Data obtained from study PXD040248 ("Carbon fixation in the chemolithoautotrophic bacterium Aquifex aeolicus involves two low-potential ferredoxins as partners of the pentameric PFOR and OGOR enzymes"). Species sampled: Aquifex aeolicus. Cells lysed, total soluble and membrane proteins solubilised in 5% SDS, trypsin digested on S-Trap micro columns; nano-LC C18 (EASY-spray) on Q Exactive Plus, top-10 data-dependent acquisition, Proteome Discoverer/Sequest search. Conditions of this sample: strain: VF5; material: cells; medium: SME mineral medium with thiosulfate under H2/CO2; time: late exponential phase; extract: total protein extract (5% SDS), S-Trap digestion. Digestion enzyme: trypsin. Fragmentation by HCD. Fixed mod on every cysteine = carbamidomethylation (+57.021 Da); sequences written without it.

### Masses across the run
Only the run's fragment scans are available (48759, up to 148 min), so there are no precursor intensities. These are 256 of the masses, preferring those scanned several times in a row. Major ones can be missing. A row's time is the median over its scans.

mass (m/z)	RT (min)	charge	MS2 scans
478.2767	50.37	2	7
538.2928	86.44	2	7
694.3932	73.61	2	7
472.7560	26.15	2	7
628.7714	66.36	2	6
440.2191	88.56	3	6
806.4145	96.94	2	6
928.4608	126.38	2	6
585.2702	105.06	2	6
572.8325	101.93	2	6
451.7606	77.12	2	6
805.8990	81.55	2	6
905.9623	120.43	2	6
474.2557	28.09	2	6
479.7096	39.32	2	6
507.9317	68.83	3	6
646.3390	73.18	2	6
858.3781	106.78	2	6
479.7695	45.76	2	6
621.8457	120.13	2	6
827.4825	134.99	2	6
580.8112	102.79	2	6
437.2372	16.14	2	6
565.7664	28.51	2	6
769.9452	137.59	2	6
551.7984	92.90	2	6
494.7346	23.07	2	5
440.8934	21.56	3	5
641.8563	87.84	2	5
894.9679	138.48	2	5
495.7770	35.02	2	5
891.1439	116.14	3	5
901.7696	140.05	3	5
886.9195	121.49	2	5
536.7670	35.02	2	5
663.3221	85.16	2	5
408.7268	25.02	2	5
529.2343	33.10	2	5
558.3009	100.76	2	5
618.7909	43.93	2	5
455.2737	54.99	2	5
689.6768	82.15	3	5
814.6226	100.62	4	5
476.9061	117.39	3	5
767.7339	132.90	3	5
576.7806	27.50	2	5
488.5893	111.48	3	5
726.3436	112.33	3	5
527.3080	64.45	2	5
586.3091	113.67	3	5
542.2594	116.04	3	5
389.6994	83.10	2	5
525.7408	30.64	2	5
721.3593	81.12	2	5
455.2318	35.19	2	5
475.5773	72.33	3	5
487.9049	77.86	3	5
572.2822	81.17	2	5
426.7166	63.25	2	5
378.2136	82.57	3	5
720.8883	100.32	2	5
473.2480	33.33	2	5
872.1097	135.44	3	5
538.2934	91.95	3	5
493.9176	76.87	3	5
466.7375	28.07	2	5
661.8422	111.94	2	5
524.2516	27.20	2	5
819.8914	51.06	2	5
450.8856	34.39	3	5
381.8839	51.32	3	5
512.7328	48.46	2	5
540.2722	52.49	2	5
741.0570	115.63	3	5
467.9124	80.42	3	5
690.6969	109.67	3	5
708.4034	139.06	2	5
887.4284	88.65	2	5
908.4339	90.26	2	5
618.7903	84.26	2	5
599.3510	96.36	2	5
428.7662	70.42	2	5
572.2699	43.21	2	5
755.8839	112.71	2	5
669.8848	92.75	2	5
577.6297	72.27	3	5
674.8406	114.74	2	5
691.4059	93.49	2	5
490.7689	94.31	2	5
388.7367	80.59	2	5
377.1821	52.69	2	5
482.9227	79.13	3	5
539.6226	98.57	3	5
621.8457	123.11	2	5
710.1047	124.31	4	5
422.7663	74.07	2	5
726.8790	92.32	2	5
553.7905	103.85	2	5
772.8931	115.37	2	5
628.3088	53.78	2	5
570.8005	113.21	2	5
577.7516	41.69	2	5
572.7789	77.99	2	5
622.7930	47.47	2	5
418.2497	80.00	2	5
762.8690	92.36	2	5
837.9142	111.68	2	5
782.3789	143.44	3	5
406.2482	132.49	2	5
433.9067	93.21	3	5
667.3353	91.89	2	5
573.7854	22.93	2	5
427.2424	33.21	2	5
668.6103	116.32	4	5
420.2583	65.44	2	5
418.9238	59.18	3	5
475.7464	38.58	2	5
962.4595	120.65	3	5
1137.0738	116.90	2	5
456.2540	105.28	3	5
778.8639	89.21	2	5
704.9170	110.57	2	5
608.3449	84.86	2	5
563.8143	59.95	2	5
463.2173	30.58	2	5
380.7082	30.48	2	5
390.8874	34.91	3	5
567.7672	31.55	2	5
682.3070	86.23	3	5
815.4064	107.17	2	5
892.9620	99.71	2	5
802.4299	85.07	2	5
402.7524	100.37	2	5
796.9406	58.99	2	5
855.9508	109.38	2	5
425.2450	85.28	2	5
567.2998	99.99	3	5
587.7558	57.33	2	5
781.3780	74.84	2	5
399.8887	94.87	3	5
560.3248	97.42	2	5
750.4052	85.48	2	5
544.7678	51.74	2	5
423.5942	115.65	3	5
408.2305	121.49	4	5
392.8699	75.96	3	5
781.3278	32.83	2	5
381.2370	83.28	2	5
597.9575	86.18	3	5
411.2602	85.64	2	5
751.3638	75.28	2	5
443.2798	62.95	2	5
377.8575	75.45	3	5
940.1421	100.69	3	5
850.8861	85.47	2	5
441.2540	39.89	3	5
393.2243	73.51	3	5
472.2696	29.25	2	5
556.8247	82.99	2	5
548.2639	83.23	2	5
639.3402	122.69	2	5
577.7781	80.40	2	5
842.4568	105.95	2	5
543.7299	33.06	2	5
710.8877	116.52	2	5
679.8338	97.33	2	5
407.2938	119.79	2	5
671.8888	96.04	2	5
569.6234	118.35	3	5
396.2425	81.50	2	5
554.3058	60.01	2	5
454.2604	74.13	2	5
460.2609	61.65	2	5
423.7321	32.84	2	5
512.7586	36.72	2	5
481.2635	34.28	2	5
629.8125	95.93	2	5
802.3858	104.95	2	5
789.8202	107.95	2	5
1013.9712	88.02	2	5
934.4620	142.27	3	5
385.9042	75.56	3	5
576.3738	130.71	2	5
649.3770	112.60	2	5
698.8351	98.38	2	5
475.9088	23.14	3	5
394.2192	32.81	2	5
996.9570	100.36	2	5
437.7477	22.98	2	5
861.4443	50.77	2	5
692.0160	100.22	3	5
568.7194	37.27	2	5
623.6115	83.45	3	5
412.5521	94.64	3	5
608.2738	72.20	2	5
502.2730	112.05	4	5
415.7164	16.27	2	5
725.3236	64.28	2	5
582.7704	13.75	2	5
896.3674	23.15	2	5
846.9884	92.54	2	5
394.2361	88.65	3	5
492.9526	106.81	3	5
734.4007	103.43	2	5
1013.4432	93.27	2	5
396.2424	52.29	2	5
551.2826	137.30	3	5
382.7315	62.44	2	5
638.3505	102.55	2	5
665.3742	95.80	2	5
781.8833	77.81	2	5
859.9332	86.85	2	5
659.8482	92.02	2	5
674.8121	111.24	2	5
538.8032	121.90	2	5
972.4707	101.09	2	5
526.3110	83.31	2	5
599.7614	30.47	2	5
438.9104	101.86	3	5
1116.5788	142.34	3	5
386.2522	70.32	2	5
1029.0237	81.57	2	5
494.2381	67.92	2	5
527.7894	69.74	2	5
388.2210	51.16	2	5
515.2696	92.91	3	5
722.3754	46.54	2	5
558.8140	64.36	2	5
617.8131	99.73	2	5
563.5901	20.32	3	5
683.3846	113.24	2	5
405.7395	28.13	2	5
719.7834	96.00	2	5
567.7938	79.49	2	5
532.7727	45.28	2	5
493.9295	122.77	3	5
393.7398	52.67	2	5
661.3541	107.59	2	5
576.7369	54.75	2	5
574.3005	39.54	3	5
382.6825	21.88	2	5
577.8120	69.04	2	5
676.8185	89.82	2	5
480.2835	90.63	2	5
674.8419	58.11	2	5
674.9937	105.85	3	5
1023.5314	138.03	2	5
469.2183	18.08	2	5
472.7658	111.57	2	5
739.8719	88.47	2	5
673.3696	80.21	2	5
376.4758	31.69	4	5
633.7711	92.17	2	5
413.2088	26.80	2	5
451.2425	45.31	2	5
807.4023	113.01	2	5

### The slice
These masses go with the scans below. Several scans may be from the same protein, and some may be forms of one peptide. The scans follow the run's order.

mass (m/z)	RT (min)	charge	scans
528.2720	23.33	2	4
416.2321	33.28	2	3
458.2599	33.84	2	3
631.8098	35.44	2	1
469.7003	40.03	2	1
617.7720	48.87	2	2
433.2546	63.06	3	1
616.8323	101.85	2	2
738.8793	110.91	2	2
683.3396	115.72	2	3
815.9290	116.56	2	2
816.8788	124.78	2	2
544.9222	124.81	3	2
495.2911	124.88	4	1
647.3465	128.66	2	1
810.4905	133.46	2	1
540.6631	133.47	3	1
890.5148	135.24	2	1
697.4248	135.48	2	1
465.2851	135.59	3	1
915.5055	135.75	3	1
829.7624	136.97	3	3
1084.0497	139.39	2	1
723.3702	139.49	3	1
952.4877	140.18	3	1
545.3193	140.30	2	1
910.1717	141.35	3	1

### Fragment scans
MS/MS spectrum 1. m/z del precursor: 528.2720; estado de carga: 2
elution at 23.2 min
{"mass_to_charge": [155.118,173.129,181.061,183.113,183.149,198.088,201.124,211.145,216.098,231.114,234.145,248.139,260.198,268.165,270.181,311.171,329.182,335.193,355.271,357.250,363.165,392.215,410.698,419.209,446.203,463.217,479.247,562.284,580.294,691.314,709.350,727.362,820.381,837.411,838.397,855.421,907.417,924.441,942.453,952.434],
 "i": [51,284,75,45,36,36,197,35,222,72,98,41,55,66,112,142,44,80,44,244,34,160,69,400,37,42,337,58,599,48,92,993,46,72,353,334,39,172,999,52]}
Likeliest peptide: ISQFTSGTSK, confident, 99%
From: Carboxyl-terminal protease (prc, O66985)
Fragment annotation: 173.129 a2 | 183.113 b2-H2O | 198.088 int. SQ-H2O | 201.124 b2 | 216.098 int. SQ | 234.145 y2 | 311.171 b3-H2O | 329.182 b3 | 335.193 y3 | 363.165 int. SQF | 392.215 y4 | 419.209 y8-H2O++ | 463.217 y9-NH3++ | 479.247 y5 | 562.284 y6-H2O | 580.294 y6 | 709.350 y7-H2O | 727.362 y7 | 837.411 y8-H2O | 838.397 y8-NH3 | 855.421 y8 | 924.441 y9-H2O | 942.453 y9

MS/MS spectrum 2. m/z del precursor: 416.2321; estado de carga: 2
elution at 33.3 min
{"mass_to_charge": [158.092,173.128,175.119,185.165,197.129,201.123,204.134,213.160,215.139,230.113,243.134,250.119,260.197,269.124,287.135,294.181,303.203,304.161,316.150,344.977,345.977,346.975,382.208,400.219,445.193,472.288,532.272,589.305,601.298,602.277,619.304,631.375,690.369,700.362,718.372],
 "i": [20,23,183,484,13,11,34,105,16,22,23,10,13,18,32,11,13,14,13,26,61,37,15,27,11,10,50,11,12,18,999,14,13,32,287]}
Likeliest peptide: IVSDLER, confident, 99%
From: Phosphate-specific transport system accessory protein PhoU homolog (phoU, O67053)
Fragment annotation: 158.092 y1-NH3 | 175.119 y1 | 185.165 a2 | 213.160 b2 | 215.139 int. LE-CO | 243.134 int. LE | 287.135 y2-NH3 | 304.161 y2 | 316.150 int. SDL | 400.219 y3-NH3 | 445.193 int. SDLE | 532.272 y4 | 601.298 y5-H2O | 602.277 y5-NH3 | 619.304 y5 | 700.362 y6-H2O | 718.372 y6

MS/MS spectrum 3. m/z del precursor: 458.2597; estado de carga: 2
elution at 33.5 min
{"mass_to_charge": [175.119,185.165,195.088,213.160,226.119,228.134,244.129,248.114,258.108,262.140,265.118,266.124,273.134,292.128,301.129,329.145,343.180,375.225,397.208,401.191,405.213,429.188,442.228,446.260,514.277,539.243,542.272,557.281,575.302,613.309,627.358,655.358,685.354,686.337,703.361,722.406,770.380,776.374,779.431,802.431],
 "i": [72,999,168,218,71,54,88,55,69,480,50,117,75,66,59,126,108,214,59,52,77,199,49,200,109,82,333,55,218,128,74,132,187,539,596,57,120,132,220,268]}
Likeliest peptide: LVQEAIDK, confident, 99%
From: Phosphate-specific transport system accessory protein PhoU homolog (phoU, O67053)
Fragment annotation: 185.165 a2 | 213.160 b2 | 228.134 int. VQ | 244.129 y2-H2O | 258.108 int. QE | 262.140 y2 | 329.145 int. QEA | 343.180 y6-H2O++ | 375.225 y3 | 442.228 int. QEAI | 446.260 y4 | 575.302 y5 | 685.354 y6-H2O | 686.337 y6-NH3 | 703.361 y6 | 802.431 y7
Probably mixed in: HGAYLLDK (2+), giving 195.088 b2 | 266.124 b3 | 429.188 b4 | 542.272 b5 | 655.358 b6 | 722.406 y6 | 770.380 b7 | 779.431 y7

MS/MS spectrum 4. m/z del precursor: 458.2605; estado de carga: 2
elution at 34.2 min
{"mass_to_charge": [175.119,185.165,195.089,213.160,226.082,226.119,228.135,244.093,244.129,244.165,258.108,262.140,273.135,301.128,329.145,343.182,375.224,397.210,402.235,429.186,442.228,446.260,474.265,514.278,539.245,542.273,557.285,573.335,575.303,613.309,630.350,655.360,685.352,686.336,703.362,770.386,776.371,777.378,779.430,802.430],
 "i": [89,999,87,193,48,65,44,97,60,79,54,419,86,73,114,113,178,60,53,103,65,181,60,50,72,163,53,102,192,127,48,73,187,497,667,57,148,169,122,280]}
The same precursor as scan 3. Recurring here: scan 3's b2, y2, y3, y4, y5, y6 and y7.
Likeliest peptide: LVQEAIDK, confident, 99%
From: Phosphate-specific transport system accessory protein PhoU homolog (phoU, O67053)
Fragment annotation: 185.165 a2 | 213.160 b2 | 228.135 int. VQ | 244.129 y2-H2O | 258.108 int. QE | 262.140 y2 | 329.145 int. QEA | 343.182 y6-H2O++ | 375.224 y3 | 442.228 int. QEAI | 446.260 y4 | 575.303 y5 | 685.352 y6-H2O | 686.336 y6-NH3 | 703.362 y6 | 802.430 y7

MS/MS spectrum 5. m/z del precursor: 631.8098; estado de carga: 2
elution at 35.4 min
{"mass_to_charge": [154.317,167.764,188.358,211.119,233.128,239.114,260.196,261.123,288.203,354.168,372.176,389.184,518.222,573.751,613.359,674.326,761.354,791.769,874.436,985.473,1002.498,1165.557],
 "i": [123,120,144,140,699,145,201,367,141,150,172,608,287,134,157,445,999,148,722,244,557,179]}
Likeliest peptide: PYQLSGGEQQR, confident, 99%
From: ABC transporter (abcT6, O66733)
Fragment annotation: 233.128 a2 | 261.123 b2 | 372.176 y7-H2O++ | 389.184 b3 | 674.326 y6 | 761.354 y7 | 874.436 y8 | 985.473 y9-NH3 | 1002.498 y9 | 1165.557 y10

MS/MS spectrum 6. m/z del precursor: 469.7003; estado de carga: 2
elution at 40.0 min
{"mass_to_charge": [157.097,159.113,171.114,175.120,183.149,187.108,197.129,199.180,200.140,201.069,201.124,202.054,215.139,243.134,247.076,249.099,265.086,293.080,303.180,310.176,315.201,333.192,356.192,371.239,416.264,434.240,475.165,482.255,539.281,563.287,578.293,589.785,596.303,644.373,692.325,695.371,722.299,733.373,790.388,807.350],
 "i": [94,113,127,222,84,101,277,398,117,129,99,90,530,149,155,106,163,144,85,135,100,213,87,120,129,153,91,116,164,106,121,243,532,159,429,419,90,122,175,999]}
Likeliest peptide: MDEETWK, confident, 99%
From: Carboxyl-terminal protease (prc, O66985)
Fragment annotation: 247.076 b2 | 333.192 y2 | 434.240 y3 | 475.165 int. DEET | 563.287 y4 | 692.325 y5 | 807.350 y6

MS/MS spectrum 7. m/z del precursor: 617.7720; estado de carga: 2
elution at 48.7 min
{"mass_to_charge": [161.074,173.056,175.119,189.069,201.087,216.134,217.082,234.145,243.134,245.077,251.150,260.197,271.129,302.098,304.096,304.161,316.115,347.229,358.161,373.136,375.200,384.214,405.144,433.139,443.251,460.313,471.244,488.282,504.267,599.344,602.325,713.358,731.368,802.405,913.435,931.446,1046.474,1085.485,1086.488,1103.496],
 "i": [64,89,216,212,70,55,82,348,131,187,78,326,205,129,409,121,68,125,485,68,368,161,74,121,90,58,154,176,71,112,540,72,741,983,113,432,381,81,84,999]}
Likeliest peptide: MGDEAENIAER, confident, 99%
From: Phosphate-specific transport system accessory protein PhoU homolog (phoU, O67053)
Fragment annotation: 161.074 a2 | 173.056 int. GD | 175.119 y1 | 189.069 b2 | 201.087 int. EA | 217.082 int. DE-CO | 245.077 int. DE | 302.098 int. GDE | 304.096 b3 | 304.161 y2 | 316.115 int. DEA | 373.136 int. GDEA | 375.200 y3 | 405.144 a4 | 433.139 b4 | 488.282 y4 | 602.325 y5 | 713.358 y6-H2O | 731.368 y6 | 802.405 y7 | 913.435 y8-H2O | 931.446 y8 | 1046.474 y9 | 1085.485 y10-H2O | 1086.488 y10-H2O M+1 | 1103.496 y10

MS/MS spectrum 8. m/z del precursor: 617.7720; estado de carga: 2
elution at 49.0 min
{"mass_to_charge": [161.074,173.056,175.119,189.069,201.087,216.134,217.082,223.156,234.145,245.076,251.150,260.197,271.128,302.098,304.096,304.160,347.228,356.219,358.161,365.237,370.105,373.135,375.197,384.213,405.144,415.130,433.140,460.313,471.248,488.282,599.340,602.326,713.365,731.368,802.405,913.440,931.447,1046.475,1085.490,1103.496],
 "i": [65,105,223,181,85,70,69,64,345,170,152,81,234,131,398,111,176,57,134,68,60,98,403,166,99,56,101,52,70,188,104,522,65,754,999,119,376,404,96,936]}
Same precursor as scan 7 and at about the same time. Recurring here: scan 7's y3, y4, y5, y6, y7, y8, y9 and y10.
Likeliest peptide: MGDEAENIAER, confident, 99%
From: Phosphate-specific transport system accessory protein PhoU homolog (phoU, O67053)
Fragment annotation: 161.074 a2 | 173.056 int. GD | 175.119 y1 | 189.069 b2 | 201.087 int. EA | 217.082 int. DE-CO | 245.076 int. DE | 302.098 int. GDE | 304.096 b3 | 304.160 y2 | 373.135 int. GDEA | 375.197 y3 | 405.144 a4 | 415.130 b4-H2O | 433.140 b4 | 488.282 y4 | 602.326 y5 | 731.368 y6 | 802.405 y7 | 913.440 y8-H2O | 931.447 y8 | 1046.475 y9 | 1085.490 y10-H2O | 1103.496 y10

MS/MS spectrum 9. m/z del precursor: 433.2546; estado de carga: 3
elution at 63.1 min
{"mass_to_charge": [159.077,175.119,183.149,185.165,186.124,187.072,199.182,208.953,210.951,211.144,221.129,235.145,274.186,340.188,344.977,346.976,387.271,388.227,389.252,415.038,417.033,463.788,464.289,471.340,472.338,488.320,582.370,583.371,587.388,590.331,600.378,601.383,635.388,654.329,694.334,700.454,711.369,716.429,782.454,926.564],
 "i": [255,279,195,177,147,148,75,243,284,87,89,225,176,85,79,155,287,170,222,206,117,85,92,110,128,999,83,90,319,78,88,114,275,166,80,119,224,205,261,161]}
Likeliest peptide: GEGKPIEVTLVR, confident, 99%
From: Carboxyl-terminal protease (prc, O66985)
Fragment annotation: 159.077 a2 | 175.119 y1 | 183.149 int. PI-CO | 186.124 int. GK | 187.072 b2 | 211.144 int. PI | 274.186 y2 | 340.188 int. PIE | 387.271 y3 | 463.788 y8++ | 464.289 y8++ M+1 | 488.320 y4 | 587.388 y5 | 711.369 b7 | 716.429 y6 | 926.564 y8

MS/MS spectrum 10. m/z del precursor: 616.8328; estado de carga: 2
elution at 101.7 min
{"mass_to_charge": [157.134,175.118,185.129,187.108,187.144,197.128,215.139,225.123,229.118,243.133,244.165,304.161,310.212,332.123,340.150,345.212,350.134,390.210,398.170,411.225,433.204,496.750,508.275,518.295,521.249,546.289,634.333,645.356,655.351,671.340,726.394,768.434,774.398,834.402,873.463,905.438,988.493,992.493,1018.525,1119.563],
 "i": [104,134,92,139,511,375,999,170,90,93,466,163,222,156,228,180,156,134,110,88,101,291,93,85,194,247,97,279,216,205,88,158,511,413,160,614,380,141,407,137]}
Likeliest peptide: LTIAYYYTPK, confident, 99%
From: Carboxyl-terminal protease (prc, O66985)
Fragment annotation: 157.134 int. IA-CO | 185.129 int. IA | 187.144 a2 | 197.128 b2-H2O | 215.139 b2 | 244.165 y2 | 310.212 b3-H2O | 345.212 y3 | 398.170 int. AYY | 508.275 y4 | 671.340 y5 | 834.402 y6 | 905.438 y7 | 1018.525 y8 | 1119.563 y9

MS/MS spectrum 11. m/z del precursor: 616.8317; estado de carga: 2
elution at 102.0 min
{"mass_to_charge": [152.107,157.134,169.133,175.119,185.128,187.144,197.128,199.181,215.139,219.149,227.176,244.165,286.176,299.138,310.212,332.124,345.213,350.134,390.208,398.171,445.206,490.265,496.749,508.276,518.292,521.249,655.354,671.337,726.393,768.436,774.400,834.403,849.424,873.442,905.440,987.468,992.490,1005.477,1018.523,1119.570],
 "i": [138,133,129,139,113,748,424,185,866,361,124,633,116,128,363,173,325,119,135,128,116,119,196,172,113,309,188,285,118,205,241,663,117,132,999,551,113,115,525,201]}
The same precursor as scan 10 and at about the same time. Recurring here: that scan's y2, y3, y4, y5, y6, y7, y8 and y9.
Likeliest peptide: LTIAYYYTPK, confident, 99%
From: Carboxyl-terminal protease (prc, O66985)
Fragment annotation: 157.134 int. IA-CO | 185.128 int. IA | 187.144 a2 | 197.128 b2-H2O | 215.139 b2 | 244.165 y2 | 286.176 int. TIA | 310.212 b3-H2O | 345.213 y3 | 398.171 int. AYY | 490.265 y4-H2O | 508.276 y4 | 671.337 y5 | 834.403 y6 | 905.440 y7 | 1018.523 y8 | 1119.570 y9

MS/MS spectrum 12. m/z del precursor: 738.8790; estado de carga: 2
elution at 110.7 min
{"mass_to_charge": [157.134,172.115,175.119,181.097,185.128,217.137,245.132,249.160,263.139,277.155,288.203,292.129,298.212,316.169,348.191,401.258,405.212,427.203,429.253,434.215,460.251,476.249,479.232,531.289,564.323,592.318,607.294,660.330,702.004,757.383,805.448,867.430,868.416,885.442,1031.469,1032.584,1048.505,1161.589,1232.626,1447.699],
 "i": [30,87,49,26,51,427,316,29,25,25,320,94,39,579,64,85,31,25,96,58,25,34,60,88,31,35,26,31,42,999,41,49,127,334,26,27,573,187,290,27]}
Likeliest peptide: MIALYQPEAGDLR, confident, 99%
From: Phosphate-specific transport system accessory protein PhoU homolog (phoU, O67053)
Fragment annotation: 157.134 int. IA-CO | 175.119 y1 | 185.128 int. IA | 217.137 a2 | 245.132 b2 | 249.160 int. LY-CO | 277.155 int. LY | 288.203 y2 | 292.129 int. YQ | 298.212 int. IAL | 316.169 b3 | 348.191 int. ALY | 401.258 a4 | 405.212 int. LYQ | 429.253 b4 | 434.215 y8-H2O++ | 460.251 y4 | 476.249 int. ALYQ | 531.289 y5 | 564.323 a5 | 592.318 b5 | 660.330 y6 | 757.383 y7 | 867.430 y8-H2O | 868.416 y8-NH3 | 885.442 y8 | 1031.469 y9-NH3 | 1048.505 y9 | 1161.589 y10 | 1232.626 y11

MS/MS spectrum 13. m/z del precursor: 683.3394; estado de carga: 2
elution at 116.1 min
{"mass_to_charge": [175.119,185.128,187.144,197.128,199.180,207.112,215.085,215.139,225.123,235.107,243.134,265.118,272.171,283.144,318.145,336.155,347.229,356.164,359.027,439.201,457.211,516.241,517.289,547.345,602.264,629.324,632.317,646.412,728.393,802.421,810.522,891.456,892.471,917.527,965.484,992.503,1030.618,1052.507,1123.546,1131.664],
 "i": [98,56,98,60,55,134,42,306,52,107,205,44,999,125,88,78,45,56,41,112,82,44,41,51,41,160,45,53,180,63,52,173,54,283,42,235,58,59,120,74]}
Likeliest peptide: ELMTYVLEDPR, confident, 99%
From: Phosphate-specific transport system accessory protein PhoU homolog (phoU, O67053)
Fragment annotation: 175.119 y1 | 215.139 a2 | 225.123 b2-H2O | 243.134 b2 | 265.118 int. TY | 272.171 y2 | 356.164 b3-H2O | 457.211 b4-H2O | 516.241 y4 | 629.324 y5 | 728.393 y6 | 891.456 y7 | 992.503 y8 | 1123.546 y9

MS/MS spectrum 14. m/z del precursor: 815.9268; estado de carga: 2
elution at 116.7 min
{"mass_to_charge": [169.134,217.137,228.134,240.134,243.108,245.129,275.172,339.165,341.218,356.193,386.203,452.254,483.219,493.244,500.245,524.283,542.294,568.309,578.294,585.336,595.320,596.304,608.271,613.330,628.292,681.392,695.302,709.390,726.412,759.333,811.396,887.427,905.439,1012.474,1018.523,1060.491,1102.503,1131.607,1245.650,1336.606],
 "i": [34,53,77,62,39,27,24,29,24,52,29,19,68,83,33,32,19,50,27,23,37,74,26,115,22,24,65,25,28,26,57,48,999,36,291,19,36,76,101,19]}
Likeliest peptide: ASVQNLIPLSDGSAMK, fairly confident, 90%
From: Carboxyl-terminal protease (prc, O66985)
Fragment annotation: 228.134 int. VQ | 240.134 b3-H2O | 243.108 int. QN | 341.218 int. NLI | 356.193 int. QNL | 386.203 b4 | 483.219 b5-NH3 | 493.244 y5 | 500.245 b5 | 585.336 a6 | 595.320 b6-H2O | 596.304 b6-NH3 | 608.271 y6 | 613.330 b6 | 695.302 y7 | 709.390 b7-NH3 | 726.412 b7 | 887.427 y9-H2O | 905.439 y9 | 1018.523 y10 | 1131.607 y11 | 1245.650 y12

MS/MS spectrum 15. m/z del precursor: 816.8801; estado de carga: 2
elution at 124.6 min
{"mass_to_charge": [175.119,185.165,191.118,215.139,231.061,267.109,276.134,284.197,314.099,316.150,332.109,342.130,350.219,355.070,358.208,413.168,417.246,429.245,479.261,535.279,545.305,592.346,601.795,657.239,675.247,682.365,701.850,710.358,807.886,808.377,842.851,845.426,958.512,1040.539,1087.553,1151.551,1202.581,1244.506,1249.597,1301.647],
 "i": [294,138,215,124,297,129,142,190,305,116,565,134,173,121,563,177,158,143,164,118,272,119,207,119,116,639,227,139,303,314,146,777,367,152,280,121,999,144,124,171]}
Likeliest peptide: DDTVDELYHQLER, confident, 99%
From: Phosphate-specific transport system accessory protein PhoU homolog (phoU, O67053)
Fragment annotation: 175.119 y1 | 231.061 b2 | 314.099 b3-H2O | 316.150 int. DTV | 332.109 b3 | 413.168 b4-H2O | 417.246 y3 | 535.279 y8-H2O++ | 545.305 y4 | 601.795 y9++ | 657.239 b6-H2O | 675.247 b6 | 682.365 y5 | 701.850 y11++ | 845.426 y6 | 958.512 y7 | 1087.553 y8 | 1202.581 y9 | 1301.647 y10

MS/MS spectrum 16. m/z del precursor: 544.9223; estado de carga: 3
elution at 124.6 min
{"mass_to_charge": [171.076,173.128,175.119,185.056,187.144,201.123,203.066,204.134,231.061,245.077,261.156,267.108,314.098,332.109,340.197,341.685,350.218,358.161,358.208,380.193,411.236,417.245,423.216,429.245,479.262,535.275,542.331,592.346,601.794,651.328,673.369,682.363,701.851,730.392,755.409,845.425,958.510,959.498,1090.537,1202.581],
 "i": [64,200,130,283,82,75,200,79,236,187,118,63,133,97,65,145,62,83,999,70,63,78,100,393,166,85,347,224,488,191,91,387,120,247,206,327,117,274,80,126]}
The same neutral mass as scan 15, in a different charge state and at about the same time. Recurring here: scan 15's y1, y3, y5, y6, y7, y9, y9++ and y11++.
Likeliest peptide: DDTVDELYHQLER, confident, 99%
From: Phosphate-specific transport system accessory protein PhoU homolog (phoU, O67053)
Fragment annotation: 175.119 y1 | 203.066 a2 | 231.061 b2 | 314.098 b3-H2O | 332.109 b3 | 341.685 y5++ | 358.161 int. DEL | 417.245 y3 | 423.216 y6++ | 535.275 y8-H2O++ | 601.794 y9++ | 651.328 y10++ | 682.363 y5 | 701.851 y11++ | 845.425 y6 | 958.510 y7 | 1202.581 y9

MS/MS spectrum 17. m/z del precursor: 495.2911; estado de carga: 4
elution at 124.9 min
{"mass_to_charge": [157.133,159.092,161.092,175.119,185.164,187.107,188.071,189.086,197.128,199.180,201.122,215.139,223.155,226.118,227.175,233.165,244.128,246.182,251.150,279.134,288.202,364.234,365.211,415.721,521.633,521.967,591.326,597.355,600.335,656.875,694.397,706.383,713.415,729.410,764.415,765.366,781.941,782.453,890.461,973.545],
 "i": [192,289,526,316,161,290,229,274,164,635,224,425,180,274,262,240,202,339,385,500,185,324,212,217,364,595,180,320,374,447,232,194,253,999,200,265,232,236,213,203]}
Likeliest peptide: STLLHLIGGLDKPSEGIVK with an M+1 precursor, fairly confident, 90%
From: ABC transporter (abcT6, O66733)
Fragment annotation: 161.092 a2 | 189.086 b2 | 246.182 y2 | 364.234 int. LLH | 365.211 y7++ | 521.633 y15+++ | 521.967 y15+++ M+1 | 591.326 y12-H2O++ | 600.335 y12++ | 656.875 y13++ | 713.415 y14++ | 729.410 y7 | 781.941 y15++

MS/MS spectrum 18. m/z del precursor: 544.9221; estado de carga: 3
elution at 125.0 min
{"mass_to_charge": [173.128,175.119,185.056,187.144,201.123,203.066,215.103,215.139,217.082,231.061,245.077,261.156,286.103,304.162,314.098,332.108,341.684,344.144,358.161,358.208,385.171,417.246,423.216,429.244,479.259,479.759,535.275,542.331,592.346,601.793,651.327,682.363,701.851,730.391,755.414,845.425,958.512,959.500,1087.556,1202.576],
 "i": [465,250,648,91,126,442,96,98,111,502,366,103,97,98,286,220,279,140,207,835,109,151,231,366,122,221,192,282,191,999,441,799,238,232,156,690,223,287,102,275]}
The same precursor as scan 16 and at about the same time. Recurring here: scan 16's y5++, y6, y6++, y7, y9, y9++, y10++ and y11++.
Likeliest peptide: DDTVDELYHQLER, confident, 99%
From: Phosphate-specific transport system accessory protein PhoU homolog (phoU, O67053)
Fragment annotation: 173.128 int. TV-CO | 175.119 y1 | 201.123 int. TV | 203.066 a2 | 215.103 int. VD | 217.082 int. DT | 231.061 b2 | 245.077 int. DE | 304.162 y2 | 314.098 b3-H2O | 332.108 b3 | 341.684 y5++ | 344.144 int. VDE | 358.161 int. DEL | 417.246 y3 | 423.216 y6++ | 479.759 y7++ | 535.275 y8-H2O++ | 601.793 y9++ | 651.327 y10++ | 682.363 y5 | 701.851 y11++ | 845.425 y6 | 958.512 y7 | 1087.556 y8 | 1202.576 y9

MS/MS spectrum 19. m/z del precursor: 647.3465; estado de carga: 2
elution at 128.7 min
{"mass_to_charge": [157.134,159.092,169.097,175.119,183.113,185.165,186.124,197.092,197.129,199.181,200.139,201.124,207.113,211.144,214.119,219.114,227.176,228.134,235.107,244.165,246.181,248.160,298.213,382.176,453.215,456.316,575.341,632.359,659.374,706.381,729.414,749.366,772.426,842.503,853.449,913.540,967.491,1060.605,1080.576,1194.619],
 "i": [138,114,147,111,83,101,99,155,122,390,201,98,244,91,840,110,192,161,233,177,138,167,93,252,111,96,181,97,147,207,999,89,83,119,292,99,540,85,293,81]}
Likeliest peptide: VNINFMSEIVK, confident, 99%
From: Phosphate-specific transport system accessory protein PhoU homolog (phoU, O67053)
Fragment annotation: 186.124 a2 | 197.092 b2-NH3 | 214.119 b2 | 246.181 y2 | 575.341 y5 | 706.381 y6 | 853.449 y7 | 967.491 y8 | 1080.576 y9 | 1194.619 y10

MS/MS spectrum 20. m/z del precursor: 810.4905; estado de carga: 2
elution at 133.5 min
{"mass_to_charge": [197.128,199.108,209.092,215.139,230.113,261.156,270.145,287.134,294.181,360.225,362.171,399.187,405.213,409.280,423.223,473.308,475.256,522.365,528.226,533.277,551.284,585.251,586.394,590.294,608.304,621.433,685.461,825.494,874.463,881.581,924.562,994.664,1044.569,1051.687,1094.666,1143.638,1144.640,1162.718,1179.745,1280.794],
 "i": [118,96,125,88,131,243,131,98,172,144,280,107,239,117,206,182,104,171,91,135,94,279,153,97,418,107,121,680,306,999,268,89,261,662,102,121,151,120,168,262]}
Likeliest peptide: EPITQGLPVVLLVNK, confident, 99%
From: Carboxyl-terminal protease (prc, O66985)
Fragment annotation: 197.128 int. PV | 199.108 a2 | 209.092 b2-H2O | 215.139 int. IT | 230.113 int. TQ | 261.156 y2 | 287.134 int. TQG | 360.225 y3 | 409.280 int. LPVV | 423.223 b4-H2O | 473.308 y4 | 522.365 int. PVVLL | 551.284 b5-H2O | 586.394 y5 | 608.304 b6-H2O | 621.433 int. PVVLLV | 685.461 y6 | 881.581 y8 | 994.664 y9 | 1051.687 y10 | 1162.718 y11-NH3 | 1179.745 y11 | 1280.794 y12

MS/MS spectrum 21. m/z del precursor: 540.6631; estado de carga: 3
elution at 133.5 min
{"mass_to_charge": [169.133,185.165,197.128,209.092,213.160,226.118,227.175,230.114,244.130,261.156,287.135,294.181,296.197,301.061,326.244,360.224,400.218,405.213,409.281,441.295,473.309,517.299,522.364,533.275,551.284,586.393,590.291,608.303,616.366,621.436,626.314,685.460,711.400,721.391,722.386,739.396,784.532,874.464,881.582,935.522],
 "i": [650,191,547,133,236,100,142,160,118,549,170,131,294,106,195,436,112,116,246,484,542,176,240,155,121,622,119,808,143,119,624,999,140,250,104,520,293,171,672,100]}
Same neutral mass as scan 20, at another charge and at about the same time. Shared peaks include scan 20's y2, y3, y4, y5, y6 and y8.
Likeliest peptide: EPITQGLPVVLLVNK, confident, 99%
From: Carboxyl-terminal protease (prc, O66985)
Fragment annotation: 169.133 int. PV-CO | 185.165 int. VL-CO | 197.128 int. PV | 209.092 b2-H2O | 213.160 int. VL | 227.175 int. LL | 230.114 int. TQ | 244.130 y2-NH3 | 261.156 y2 | 287.135 int. TQG | 296.197 int. PVV | 326.244 int. VLL | 360.224 y3 | 400.218 int. ITQG | 409.281 int. LPVV | 441.295 y8++ | 473.309 y4 | 522.364 int. PVVLL | 551.284 b5-H2O | 586.393 y5 | 608.303 b6-H2O | 621.436 int. PVVLLV | 626.314 b6 | 685.460 y6 | 711.400 a7 | 721.391 b7-H2O | 739.396 b7 | 784.532 y7 | 881.582 y8 | 935.522 b9

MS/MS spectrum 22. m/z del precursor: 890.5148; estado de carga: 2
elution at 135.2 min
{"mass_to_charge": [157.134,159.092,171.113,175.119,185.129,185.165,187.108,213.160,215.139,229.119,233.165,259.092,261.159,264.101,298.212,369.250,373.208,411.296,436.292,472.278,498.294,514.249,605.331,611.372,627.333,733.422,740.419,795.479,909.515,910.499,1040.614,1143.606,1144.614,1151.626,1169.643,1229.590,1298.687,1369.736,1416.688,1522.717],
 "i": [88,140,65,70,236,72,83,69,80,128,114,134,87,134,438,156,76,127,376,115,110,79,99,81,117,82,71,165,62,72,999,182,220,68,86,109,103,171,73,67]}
Likeliest peptide: AILLAEEPPLKPYVNI, confident, 99%
From: Phosphate-specific transport system accessory protein PhoU homolog (phoU, O67053)
Fragment annotation: 157.134 a2 | 185.129 b2 | 229.119 y2-NH3 | 259.092 int. EE | 298.212 b3 | 411.296 b4 | 436.292 int. PPLK | 472.278 y8++ | 605.331 y5 | 611.372 b6 | 733.422 y6 | 740.419 b7 | 1040.614 y9 | 1151.626 y10-H2O | 1169.643 y10 | 1298.687 y11 | 1369.736 y12

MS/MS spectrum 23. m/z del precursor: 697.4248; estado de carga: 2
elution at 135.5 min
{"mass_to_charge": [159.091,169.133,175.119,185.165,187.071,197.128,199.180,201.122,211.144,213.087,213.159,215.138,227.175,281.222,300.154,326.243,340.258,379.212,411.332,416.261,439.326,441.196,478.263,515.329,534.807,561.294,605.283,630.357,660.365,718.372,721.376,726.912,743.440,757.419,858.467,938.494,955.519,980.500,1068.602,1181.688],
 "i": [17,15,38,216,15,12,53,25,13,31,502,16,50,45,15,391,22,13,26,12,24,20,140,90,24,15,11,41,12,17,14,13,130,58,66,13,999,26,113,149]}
Likeliest peptide: VILLPDIDVQLR, confident, 99%
From: Carboxyl-terminal protease (prc, O66985)
Fragment annotation: 175.119 y1 | 185.165 a2 | 199.180 int. IL-CO | 211.144 int. LP | 213.087 int. PD | 213.159 b2 | 227.175 int. IL | 326.243 b3 | 340.258 int. ILL | 411.332 a4 | 416.261 y3 | 439.326 b4 | 441.196 int. PDID | 478.263 y8++ | 515.329 y4 | 534.807 y9++ | 630.357 y5 | 743.440 y6 | 858.467 y7 | 938.494 y8-NH3 | 955.519 y8 | 1068.602 y9 | 1181.688 y10

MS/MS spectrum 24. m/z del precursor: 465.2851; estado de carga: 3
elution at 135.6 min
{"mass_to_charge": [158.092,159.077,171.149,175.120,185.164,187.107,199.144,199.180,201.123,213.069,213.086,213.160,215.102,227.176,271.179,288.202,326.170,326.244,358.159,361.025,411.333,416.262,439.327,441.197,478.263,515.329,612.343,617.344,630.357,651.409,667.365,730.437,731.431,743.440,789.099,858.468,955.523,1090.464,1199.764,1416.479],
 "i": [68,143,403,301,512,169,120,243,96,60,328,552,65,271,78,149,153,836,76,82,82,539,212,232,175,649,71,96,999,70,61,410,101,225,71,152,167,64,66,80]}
Same neutral mass as scan 23, at another charge and at about the same time. Recurring here: scan 23's y1, y3, y4, y5, y6, y7, y8 and y8++.
Likeliest peptide: VILLPDIDVQLR, confident, 99%
From: Carboxyl-terminal protease (prc, O66985)
Fragment annotation: 158.092 y1-NH3 | 175.120 y1 | 185.164 a2 | 187.107 int. DV-CO | 199.180 int. IL-CO | 213.086 int. PD | 213.160 b2 | 215.102 int. DV | 227.176 int. IL | 271.179 y2-NH3 | 288.202 y2 | 326.170 int. LPD | 326.244 b3 | 411.333 a4 | 416.262 y3 | 439.327 b4 | 441.197 int. PDID | 478.263 y8++ | 515.329 y4 | 612.343 y5-H2O | 630.357 y5 | 651.409 b6 | 743.440 y6 | 858.468 y7 | 955.523 y8

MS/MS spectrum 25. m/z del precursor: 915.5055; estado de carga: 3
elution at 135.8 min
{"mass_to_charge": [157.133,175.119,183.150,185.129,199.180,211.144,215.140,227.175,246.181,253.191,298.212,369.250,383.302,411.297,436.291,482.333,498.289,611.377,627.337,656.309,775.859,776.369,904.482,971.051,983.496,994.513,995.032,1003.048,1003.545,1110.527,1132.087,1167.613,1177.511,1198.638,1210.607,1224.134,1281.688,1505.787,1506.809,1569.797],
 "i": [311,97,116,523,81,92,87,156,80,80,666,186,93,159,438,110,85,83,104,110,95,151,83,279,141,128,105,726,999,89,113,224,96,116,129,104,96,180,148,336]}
Relative to scan 22, this peptide measures about 964.48 Da heavier. Recurring here: scan 22's b2, b3, b4 and b6. Shifted by that mass: scan 22's y5 to 1569.797 (y13 here).
Likeliest peptide: AILLAEEPPLKPYVNINFM[Oxidation]SEIVK, fairly confident, 90%
From: Phosphate-specific transport system accessory protein PhoU homolog (phoU, O67053)
Fragment annotation: 157.133 a2 | 183.150 int. PL-CO | 185.129 b2 | 199.180 int. IL-CO | 211.144 int. PL | 227.175 int. IL | 246.181 y2 | 298.212 b3 | 383.302 a4 | 411.297 b4 | 436.291 int. PPLK | 482.333 b5 | 611.377 b6 | 971.051 y17-CH4SO++ | 983.496 y8 | 1003.048 y17++ | 1003.545 b18-NH3++ | 1132.087 y19++ | 1167.613 y20++ | 1210.607 y10 | 1224.134 y21++ | 1569.797 y13

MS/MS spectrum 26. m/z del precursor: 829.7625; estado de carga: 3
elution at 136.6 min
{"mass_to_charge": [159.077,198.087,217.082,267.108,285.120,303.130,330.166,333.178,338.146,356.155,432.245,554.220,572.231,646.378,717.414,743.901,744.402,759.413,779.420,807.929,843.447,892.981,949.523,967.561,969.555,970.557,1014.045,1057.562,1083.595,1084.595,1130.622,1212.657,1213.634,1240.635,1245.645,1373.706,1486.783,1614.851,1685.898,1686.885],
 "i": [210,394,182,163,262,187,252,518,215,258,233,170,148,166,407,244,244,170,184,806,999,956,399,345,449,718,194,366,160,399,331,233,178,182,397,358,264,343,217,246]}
Likeliest peptide: GSASASEIVAGALQDYHIATLVGEK, confident, 99%
From: Carboxyl-terminal protease (prc, O66985)
Fragment annotation: 159.077 int. SA | 198.087 b3-H2O | 217.082 int. SE | 285.120 b4-H2O | 303.130 b4 | 330.166 int. SEI | 333.178 y3 | 356.155 b5-H2O | 432.245 y4 | 572.231 b7-H2O | 646.378 y6 | 717.414 y7 | 743.901 y13++ | 744.402 y13++ M+1 | 779.420 y14++ | 807.929 y15++ | 843.447 y16++ | 892.981 y17++ | 949.523 y18++ | 967.561 y9 | 1014.045 y19++ | 1057.562 y20++ | 1130.622 y10 | 1245.645 y11 | 1373.706 y12 | 1486.783 y13 | 1614.851 y15 | 1685.898 y16

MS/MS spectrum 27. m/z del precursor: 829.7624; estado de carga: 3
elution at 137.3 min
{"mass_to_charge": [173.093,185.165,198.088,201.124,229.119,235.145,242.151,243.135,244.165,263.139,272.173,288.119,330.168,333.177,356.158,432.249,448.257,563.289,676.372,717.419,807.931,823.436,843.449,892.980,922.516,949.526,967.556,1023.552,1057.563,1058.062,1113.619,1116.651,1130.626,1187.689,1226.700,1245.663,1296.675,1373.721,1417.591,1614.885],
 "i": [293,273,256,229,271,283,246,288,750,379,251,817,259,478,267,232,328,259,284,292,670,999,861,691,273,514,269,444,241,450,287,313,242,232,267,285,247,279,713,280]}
Same precursor as scan 26. Recurring here: that scan's y10, y11, y12, y15++, y16++, y17++, y18++ and y20++.
Likeliest peptide: GSASASEIVAGALQDYHIATLVGEK, confident, 99%
From: Carboxyl-terminal protease (prc, O66985)
Fragment annotation: 198.088 b3-H2O | 242.151 int. GAL | 288.119 int. ASE | 330.168 int. SEI | 333.177 y3 | 356.158 b5-H2O | 432.249 y4 | 717.419 y7 | 807.931 y15++ | 843.449 y16++ | 892.980 y17++ | 949.526 y18++ | 967.556 y9 | 1057.563 y20++ | 1058.062 y20++ M+1 | 1130.626 y10 | 1245.663 y11 | 1373.721 y12

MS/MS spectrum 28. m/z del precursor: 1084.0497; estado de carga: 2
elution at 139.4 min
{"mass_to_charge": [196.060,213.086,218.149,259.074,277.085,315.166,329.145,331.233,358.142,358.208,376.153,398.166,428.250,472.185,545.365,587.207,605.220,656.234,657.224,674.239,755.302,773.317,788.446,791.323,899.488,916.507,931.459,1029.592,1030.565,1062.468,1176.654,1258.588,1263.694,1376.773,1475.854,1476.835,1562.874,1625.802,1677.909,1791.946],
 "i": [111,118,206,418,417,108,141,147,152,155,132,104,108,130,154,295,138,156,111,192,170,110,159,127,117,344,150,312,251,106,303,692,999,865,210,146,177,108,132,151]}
Likeliest peptide: EM[Oxidation]VNDSVISFIQQDTLLAK, confident, 99%
From: Phosphate-specific transport system accessory protein PhoU homolog (phoU, O67053)
Fragment annotation: 213.086 b2-CH4SO | 218.149 y2 | 259.074 b2-H2O | 277.085 b2 | 329.145 int. VND | 331.233 y3 | 358.142 b3-H2O | 376.153 b3 | 472.185 b4-H2O | 545.365 y5 | 587.207 b5-H2O | 605.220 b5 | 674.239 b6-H2O | 773.317 b7-H2O | 788.446 y7 | 791.323 b7 | 899.488 y8-NH3 | 916.507 y8 | 1029.592 y9 | 1176.654 y10 | 1263.694 y11 | 1376.773 y12 | 1475.854 y13 | 1562.874 y14 | 1677.909 y15 | 1791.946 y16

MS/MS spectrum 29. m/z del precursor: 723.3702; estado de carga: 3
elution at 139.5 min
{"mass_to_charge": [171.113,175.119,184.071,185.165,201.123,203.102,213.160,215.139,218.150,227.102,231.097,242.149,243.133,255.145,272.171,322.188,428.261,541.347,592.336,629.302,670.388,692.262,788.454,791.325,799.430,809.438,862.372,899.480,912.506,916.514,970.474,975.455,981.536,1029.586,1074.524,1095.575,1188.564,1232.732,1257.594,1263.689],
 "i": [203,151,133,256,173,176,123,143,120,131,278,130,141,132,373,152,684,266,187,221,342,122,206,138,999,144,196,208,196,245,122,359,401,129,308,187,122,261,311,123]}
Likeliest peptide: EM[Oxidation]VNDSVISFIQQDTLLAK with an M+1 precursor, fairly confident, 90%
From: Phosphate-specific transport system accessory protein PhoU homolog (phoU, O67053)
Fragment annotation: 201.123 y2-NH3 | 218.150 y2 | 322.188 y6-NH3++ | 692.262 b6 | 788.454 y7 | 791.325 b7 | 899.480 y8-NH3 | 916.514 y8 | 1029.586 y9 | 1263.689 y11

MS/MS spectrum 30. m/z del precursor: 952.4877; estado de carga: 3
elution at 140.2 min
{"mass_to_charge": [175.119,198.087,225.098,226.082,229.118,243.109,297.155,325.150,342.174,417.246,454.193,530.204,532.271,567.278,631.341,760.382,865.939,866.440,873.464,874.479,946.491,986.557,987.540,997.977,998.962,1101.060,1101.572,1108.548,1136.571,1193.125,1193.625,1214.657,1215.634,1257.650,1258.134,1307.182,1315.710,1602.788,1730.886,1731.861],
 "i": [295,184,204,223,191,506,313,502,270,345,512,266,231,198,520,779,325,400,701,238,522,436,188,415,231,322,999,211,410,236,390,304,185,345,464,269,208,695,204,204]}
Likeliest peptide: QNVELAEEVIKGDDTIDLLEVDIER, confident, 99%
From: Phosphate-specific transport system accessory protein PhoU homolog (phoU, O67053)
Fragment annotation: 175.119 y1 | 225.098 b2-H2O | 226.082 b2-NH3 | 229.118 int. VE | 243.109 b2 | 325.150 b3-NH3 | 342.174 b3 | 417.246 y3 | 454.193 b4-NH3 | 532.271 y4 | 567.278 b5-NH3 | 631.341 y5 | 760.382 y6 | 865.939 y15++ | 866.440 y15++ M+1 | 873.464 y7 | 946.491 parent-H2O+++ | 986.557 y8 | 1101.060 y19++ | 1101.572 y9 | 1108.548 b10-NH3 | 1136.571 y20++ | 1193.125 y21++ | 1193.625 y21++ M+1 | 1214.657 y10 | 1257.650 y22++ | 1307.182 y23++ | 1315.710 y11 | 1602.788 y14 | 1730.886 y15

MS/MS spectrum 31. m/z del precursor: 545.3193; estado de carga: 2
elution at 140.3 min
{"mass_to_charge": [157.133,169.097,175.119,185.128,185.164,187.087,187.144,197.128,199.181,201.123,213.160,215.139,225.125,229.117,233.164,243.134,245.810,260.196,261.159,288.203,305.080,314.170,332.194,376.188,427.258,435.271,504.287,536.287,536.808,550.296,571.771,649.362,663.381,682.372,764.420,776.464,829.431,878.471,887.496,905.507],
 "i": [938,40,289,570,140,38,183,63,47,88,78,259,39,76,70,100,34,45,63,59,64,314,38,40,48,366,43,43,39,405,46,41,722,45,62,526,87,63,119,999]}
Likeliest peptide: ALELLDFLR, confident, 99%
From: ABC transporter (abcT6, O66733)
Fragment annotation: 157.133 a2 | 175.119 y1 | 185.128 b2 | 201.123 int. LD-CO | 215.139 int. LE-CO | 225.125 int. LE-H2O | 229.117 int. LD | 233.164 int. FL-CO | 243.134 int. LE | 261.159 int. FL | 288.203 y2 | 314.170 b3 | 332.194 y5++ | 376.188 int. LDF | 427.258 b4 | 435.271 y3 | 536.808 parent-NH3++ | 550.296 y4 | 663.381 y5 | 776.464 y6 | 887.496 y7-H2O | 905.507 y7

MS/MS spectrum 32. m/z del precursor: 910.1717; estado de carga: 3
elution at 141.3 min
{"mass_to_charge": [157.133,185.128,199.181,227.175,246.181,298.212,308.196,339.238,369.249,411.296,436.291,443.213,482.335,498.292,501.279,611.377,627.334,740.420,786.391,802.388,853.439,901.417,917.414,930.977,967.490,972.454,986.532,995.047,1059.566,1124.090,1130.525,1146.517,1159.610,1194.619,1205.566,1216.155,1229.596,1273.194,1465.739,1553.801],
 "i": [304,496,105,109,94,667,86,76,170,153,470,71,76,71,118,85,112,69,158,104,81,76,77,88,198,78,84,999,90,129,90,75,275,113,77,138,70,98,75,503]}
Against scan 25, this peptide measures about 16.00 Da lighter. Recurring here: scan 25's b2, b3, b4, b5, b6 and y2. Moved by the same mass, divided by the ion's charge: scan 25's y8 to 967.490, y10 to 1194.619, y13 to 1553.801, y17++ to 995.047, y19++ to 1124.090.
Likeliest peptide: AILLAEEPPLKPYVNINFMSEIVK, fairly confident, 90%
From: Phosphate-specific transport system accessory protein PhoU homolog (phoU, O67053)
Fragment annotation: 157.133 a2 | 185.128 b2 | 199.181 int. IL-CO | 227.175 int. IL | 246.181 y2 | 298.212 b3 | 308.196 int. PPL | 339.238 int. PLK | 411.296 b4 | 436.291 int. PPLK | 443.213 int. LAEE | 482.335 b5 | 611.377 b6 | 740.420 b7 | 967.490 y8 | 986.532 y17-NH3++ | 995.047 y17++ | 1059.566 y18++ | 1124.090 y19++ | 1159.610 y20++ | 1194.619 y10 | 1216.155 y21++ | 1553.801 y13

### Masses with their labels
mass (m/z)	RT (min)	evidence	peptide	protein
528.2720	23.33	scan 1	ISQFTSGTSK	prc
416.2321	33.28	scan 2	IVSDLER	phoU
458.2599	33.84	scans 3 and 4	LVQEAIDK	phoU
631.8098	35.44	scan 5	PYQLSGGEQQR	abcT6
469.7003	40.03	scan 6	MDEETWK	prc
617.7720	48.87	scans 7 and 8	MGDEAENIAER	phoU
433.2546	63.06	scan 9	GEGKPIEVTLVR	prc
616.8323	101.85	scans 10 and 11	LTIAYYYTPK	prc
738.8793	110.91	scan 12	MIALYQPEAGDLR	phoU
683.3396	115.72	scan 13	ELMTYVLEDPR	phoU
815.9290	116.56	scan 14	ASVQNLIPLSDGSAMK	prc
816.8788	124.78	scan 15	DDTVDELYHQLER	phoU
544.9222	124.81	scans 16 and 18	DDTVDELYHQLER	phoU
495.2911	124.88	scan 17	STLLHLIGGLDKPSEGIVK with an M+1 precursor	abcT6
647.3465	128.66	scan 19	VNINFMSEIVK	phoU
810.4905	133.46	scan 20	EPITQGLPVVLLVNK	prc
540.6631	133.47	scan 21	EPITQGLPVVLLVNK	prc
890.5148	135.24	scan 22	AILLAEEPPLKPYVNI	phoU
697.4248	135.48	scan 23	VILLPDIDVQLR	prc
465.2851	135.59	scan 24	VILLPDIDVQLR	prc
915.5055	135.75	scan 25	AILLAEEPPLKPYVNINFM[Oxidation]SEIVK	phoU
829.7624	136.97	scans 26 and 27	GSASASEIVAGALQDYHIATLVGEK	prc
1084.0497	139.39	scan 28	EM[Oxidation]VNDSVISFIQQDTLLAK	phoU
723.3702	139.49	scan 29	EM[Oxidation]VNDSVISFIQQDTLLAK with an M+1 precursor	phoU
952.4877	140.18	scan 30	QNVELAEEVIKGDDTIDLLEVDIER	phoU
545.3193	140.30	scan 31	ALELLDFLR	abcT6
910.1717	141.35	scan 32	AILLAEEPPLKPYVNINFMSEIVK	phoU

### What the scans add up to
- Scans 1, 6, 9, 10, 11, 14, 20, 21, 23, 24, 26 and 27: 8 peptides of Carboxyl-terminal protease (prc, O66985). These scans cover residues 166-177, 198-207, 271-310, 315-340, 357-363 and 381-392 of its 408 residues.
- Scans 2, 3, 4, 7, 8, 12, 13, 15, 16, 18, 19, 22, 25, 28, 29, 30 and 32: 11 peptides of Phosphate-specific transport system accessory protein PhoU homolog (phoU, O67053). These scans cover residues 20-27, 35-59, 64-76, 84-144 and 150-173 of its 221 residues.
- Scans 5, 17 and 31: 3 peptides of ABC transporter (abcT6, O66733). These scans cover residues 44-62, 119-127 and 136-146 of its 219 residues.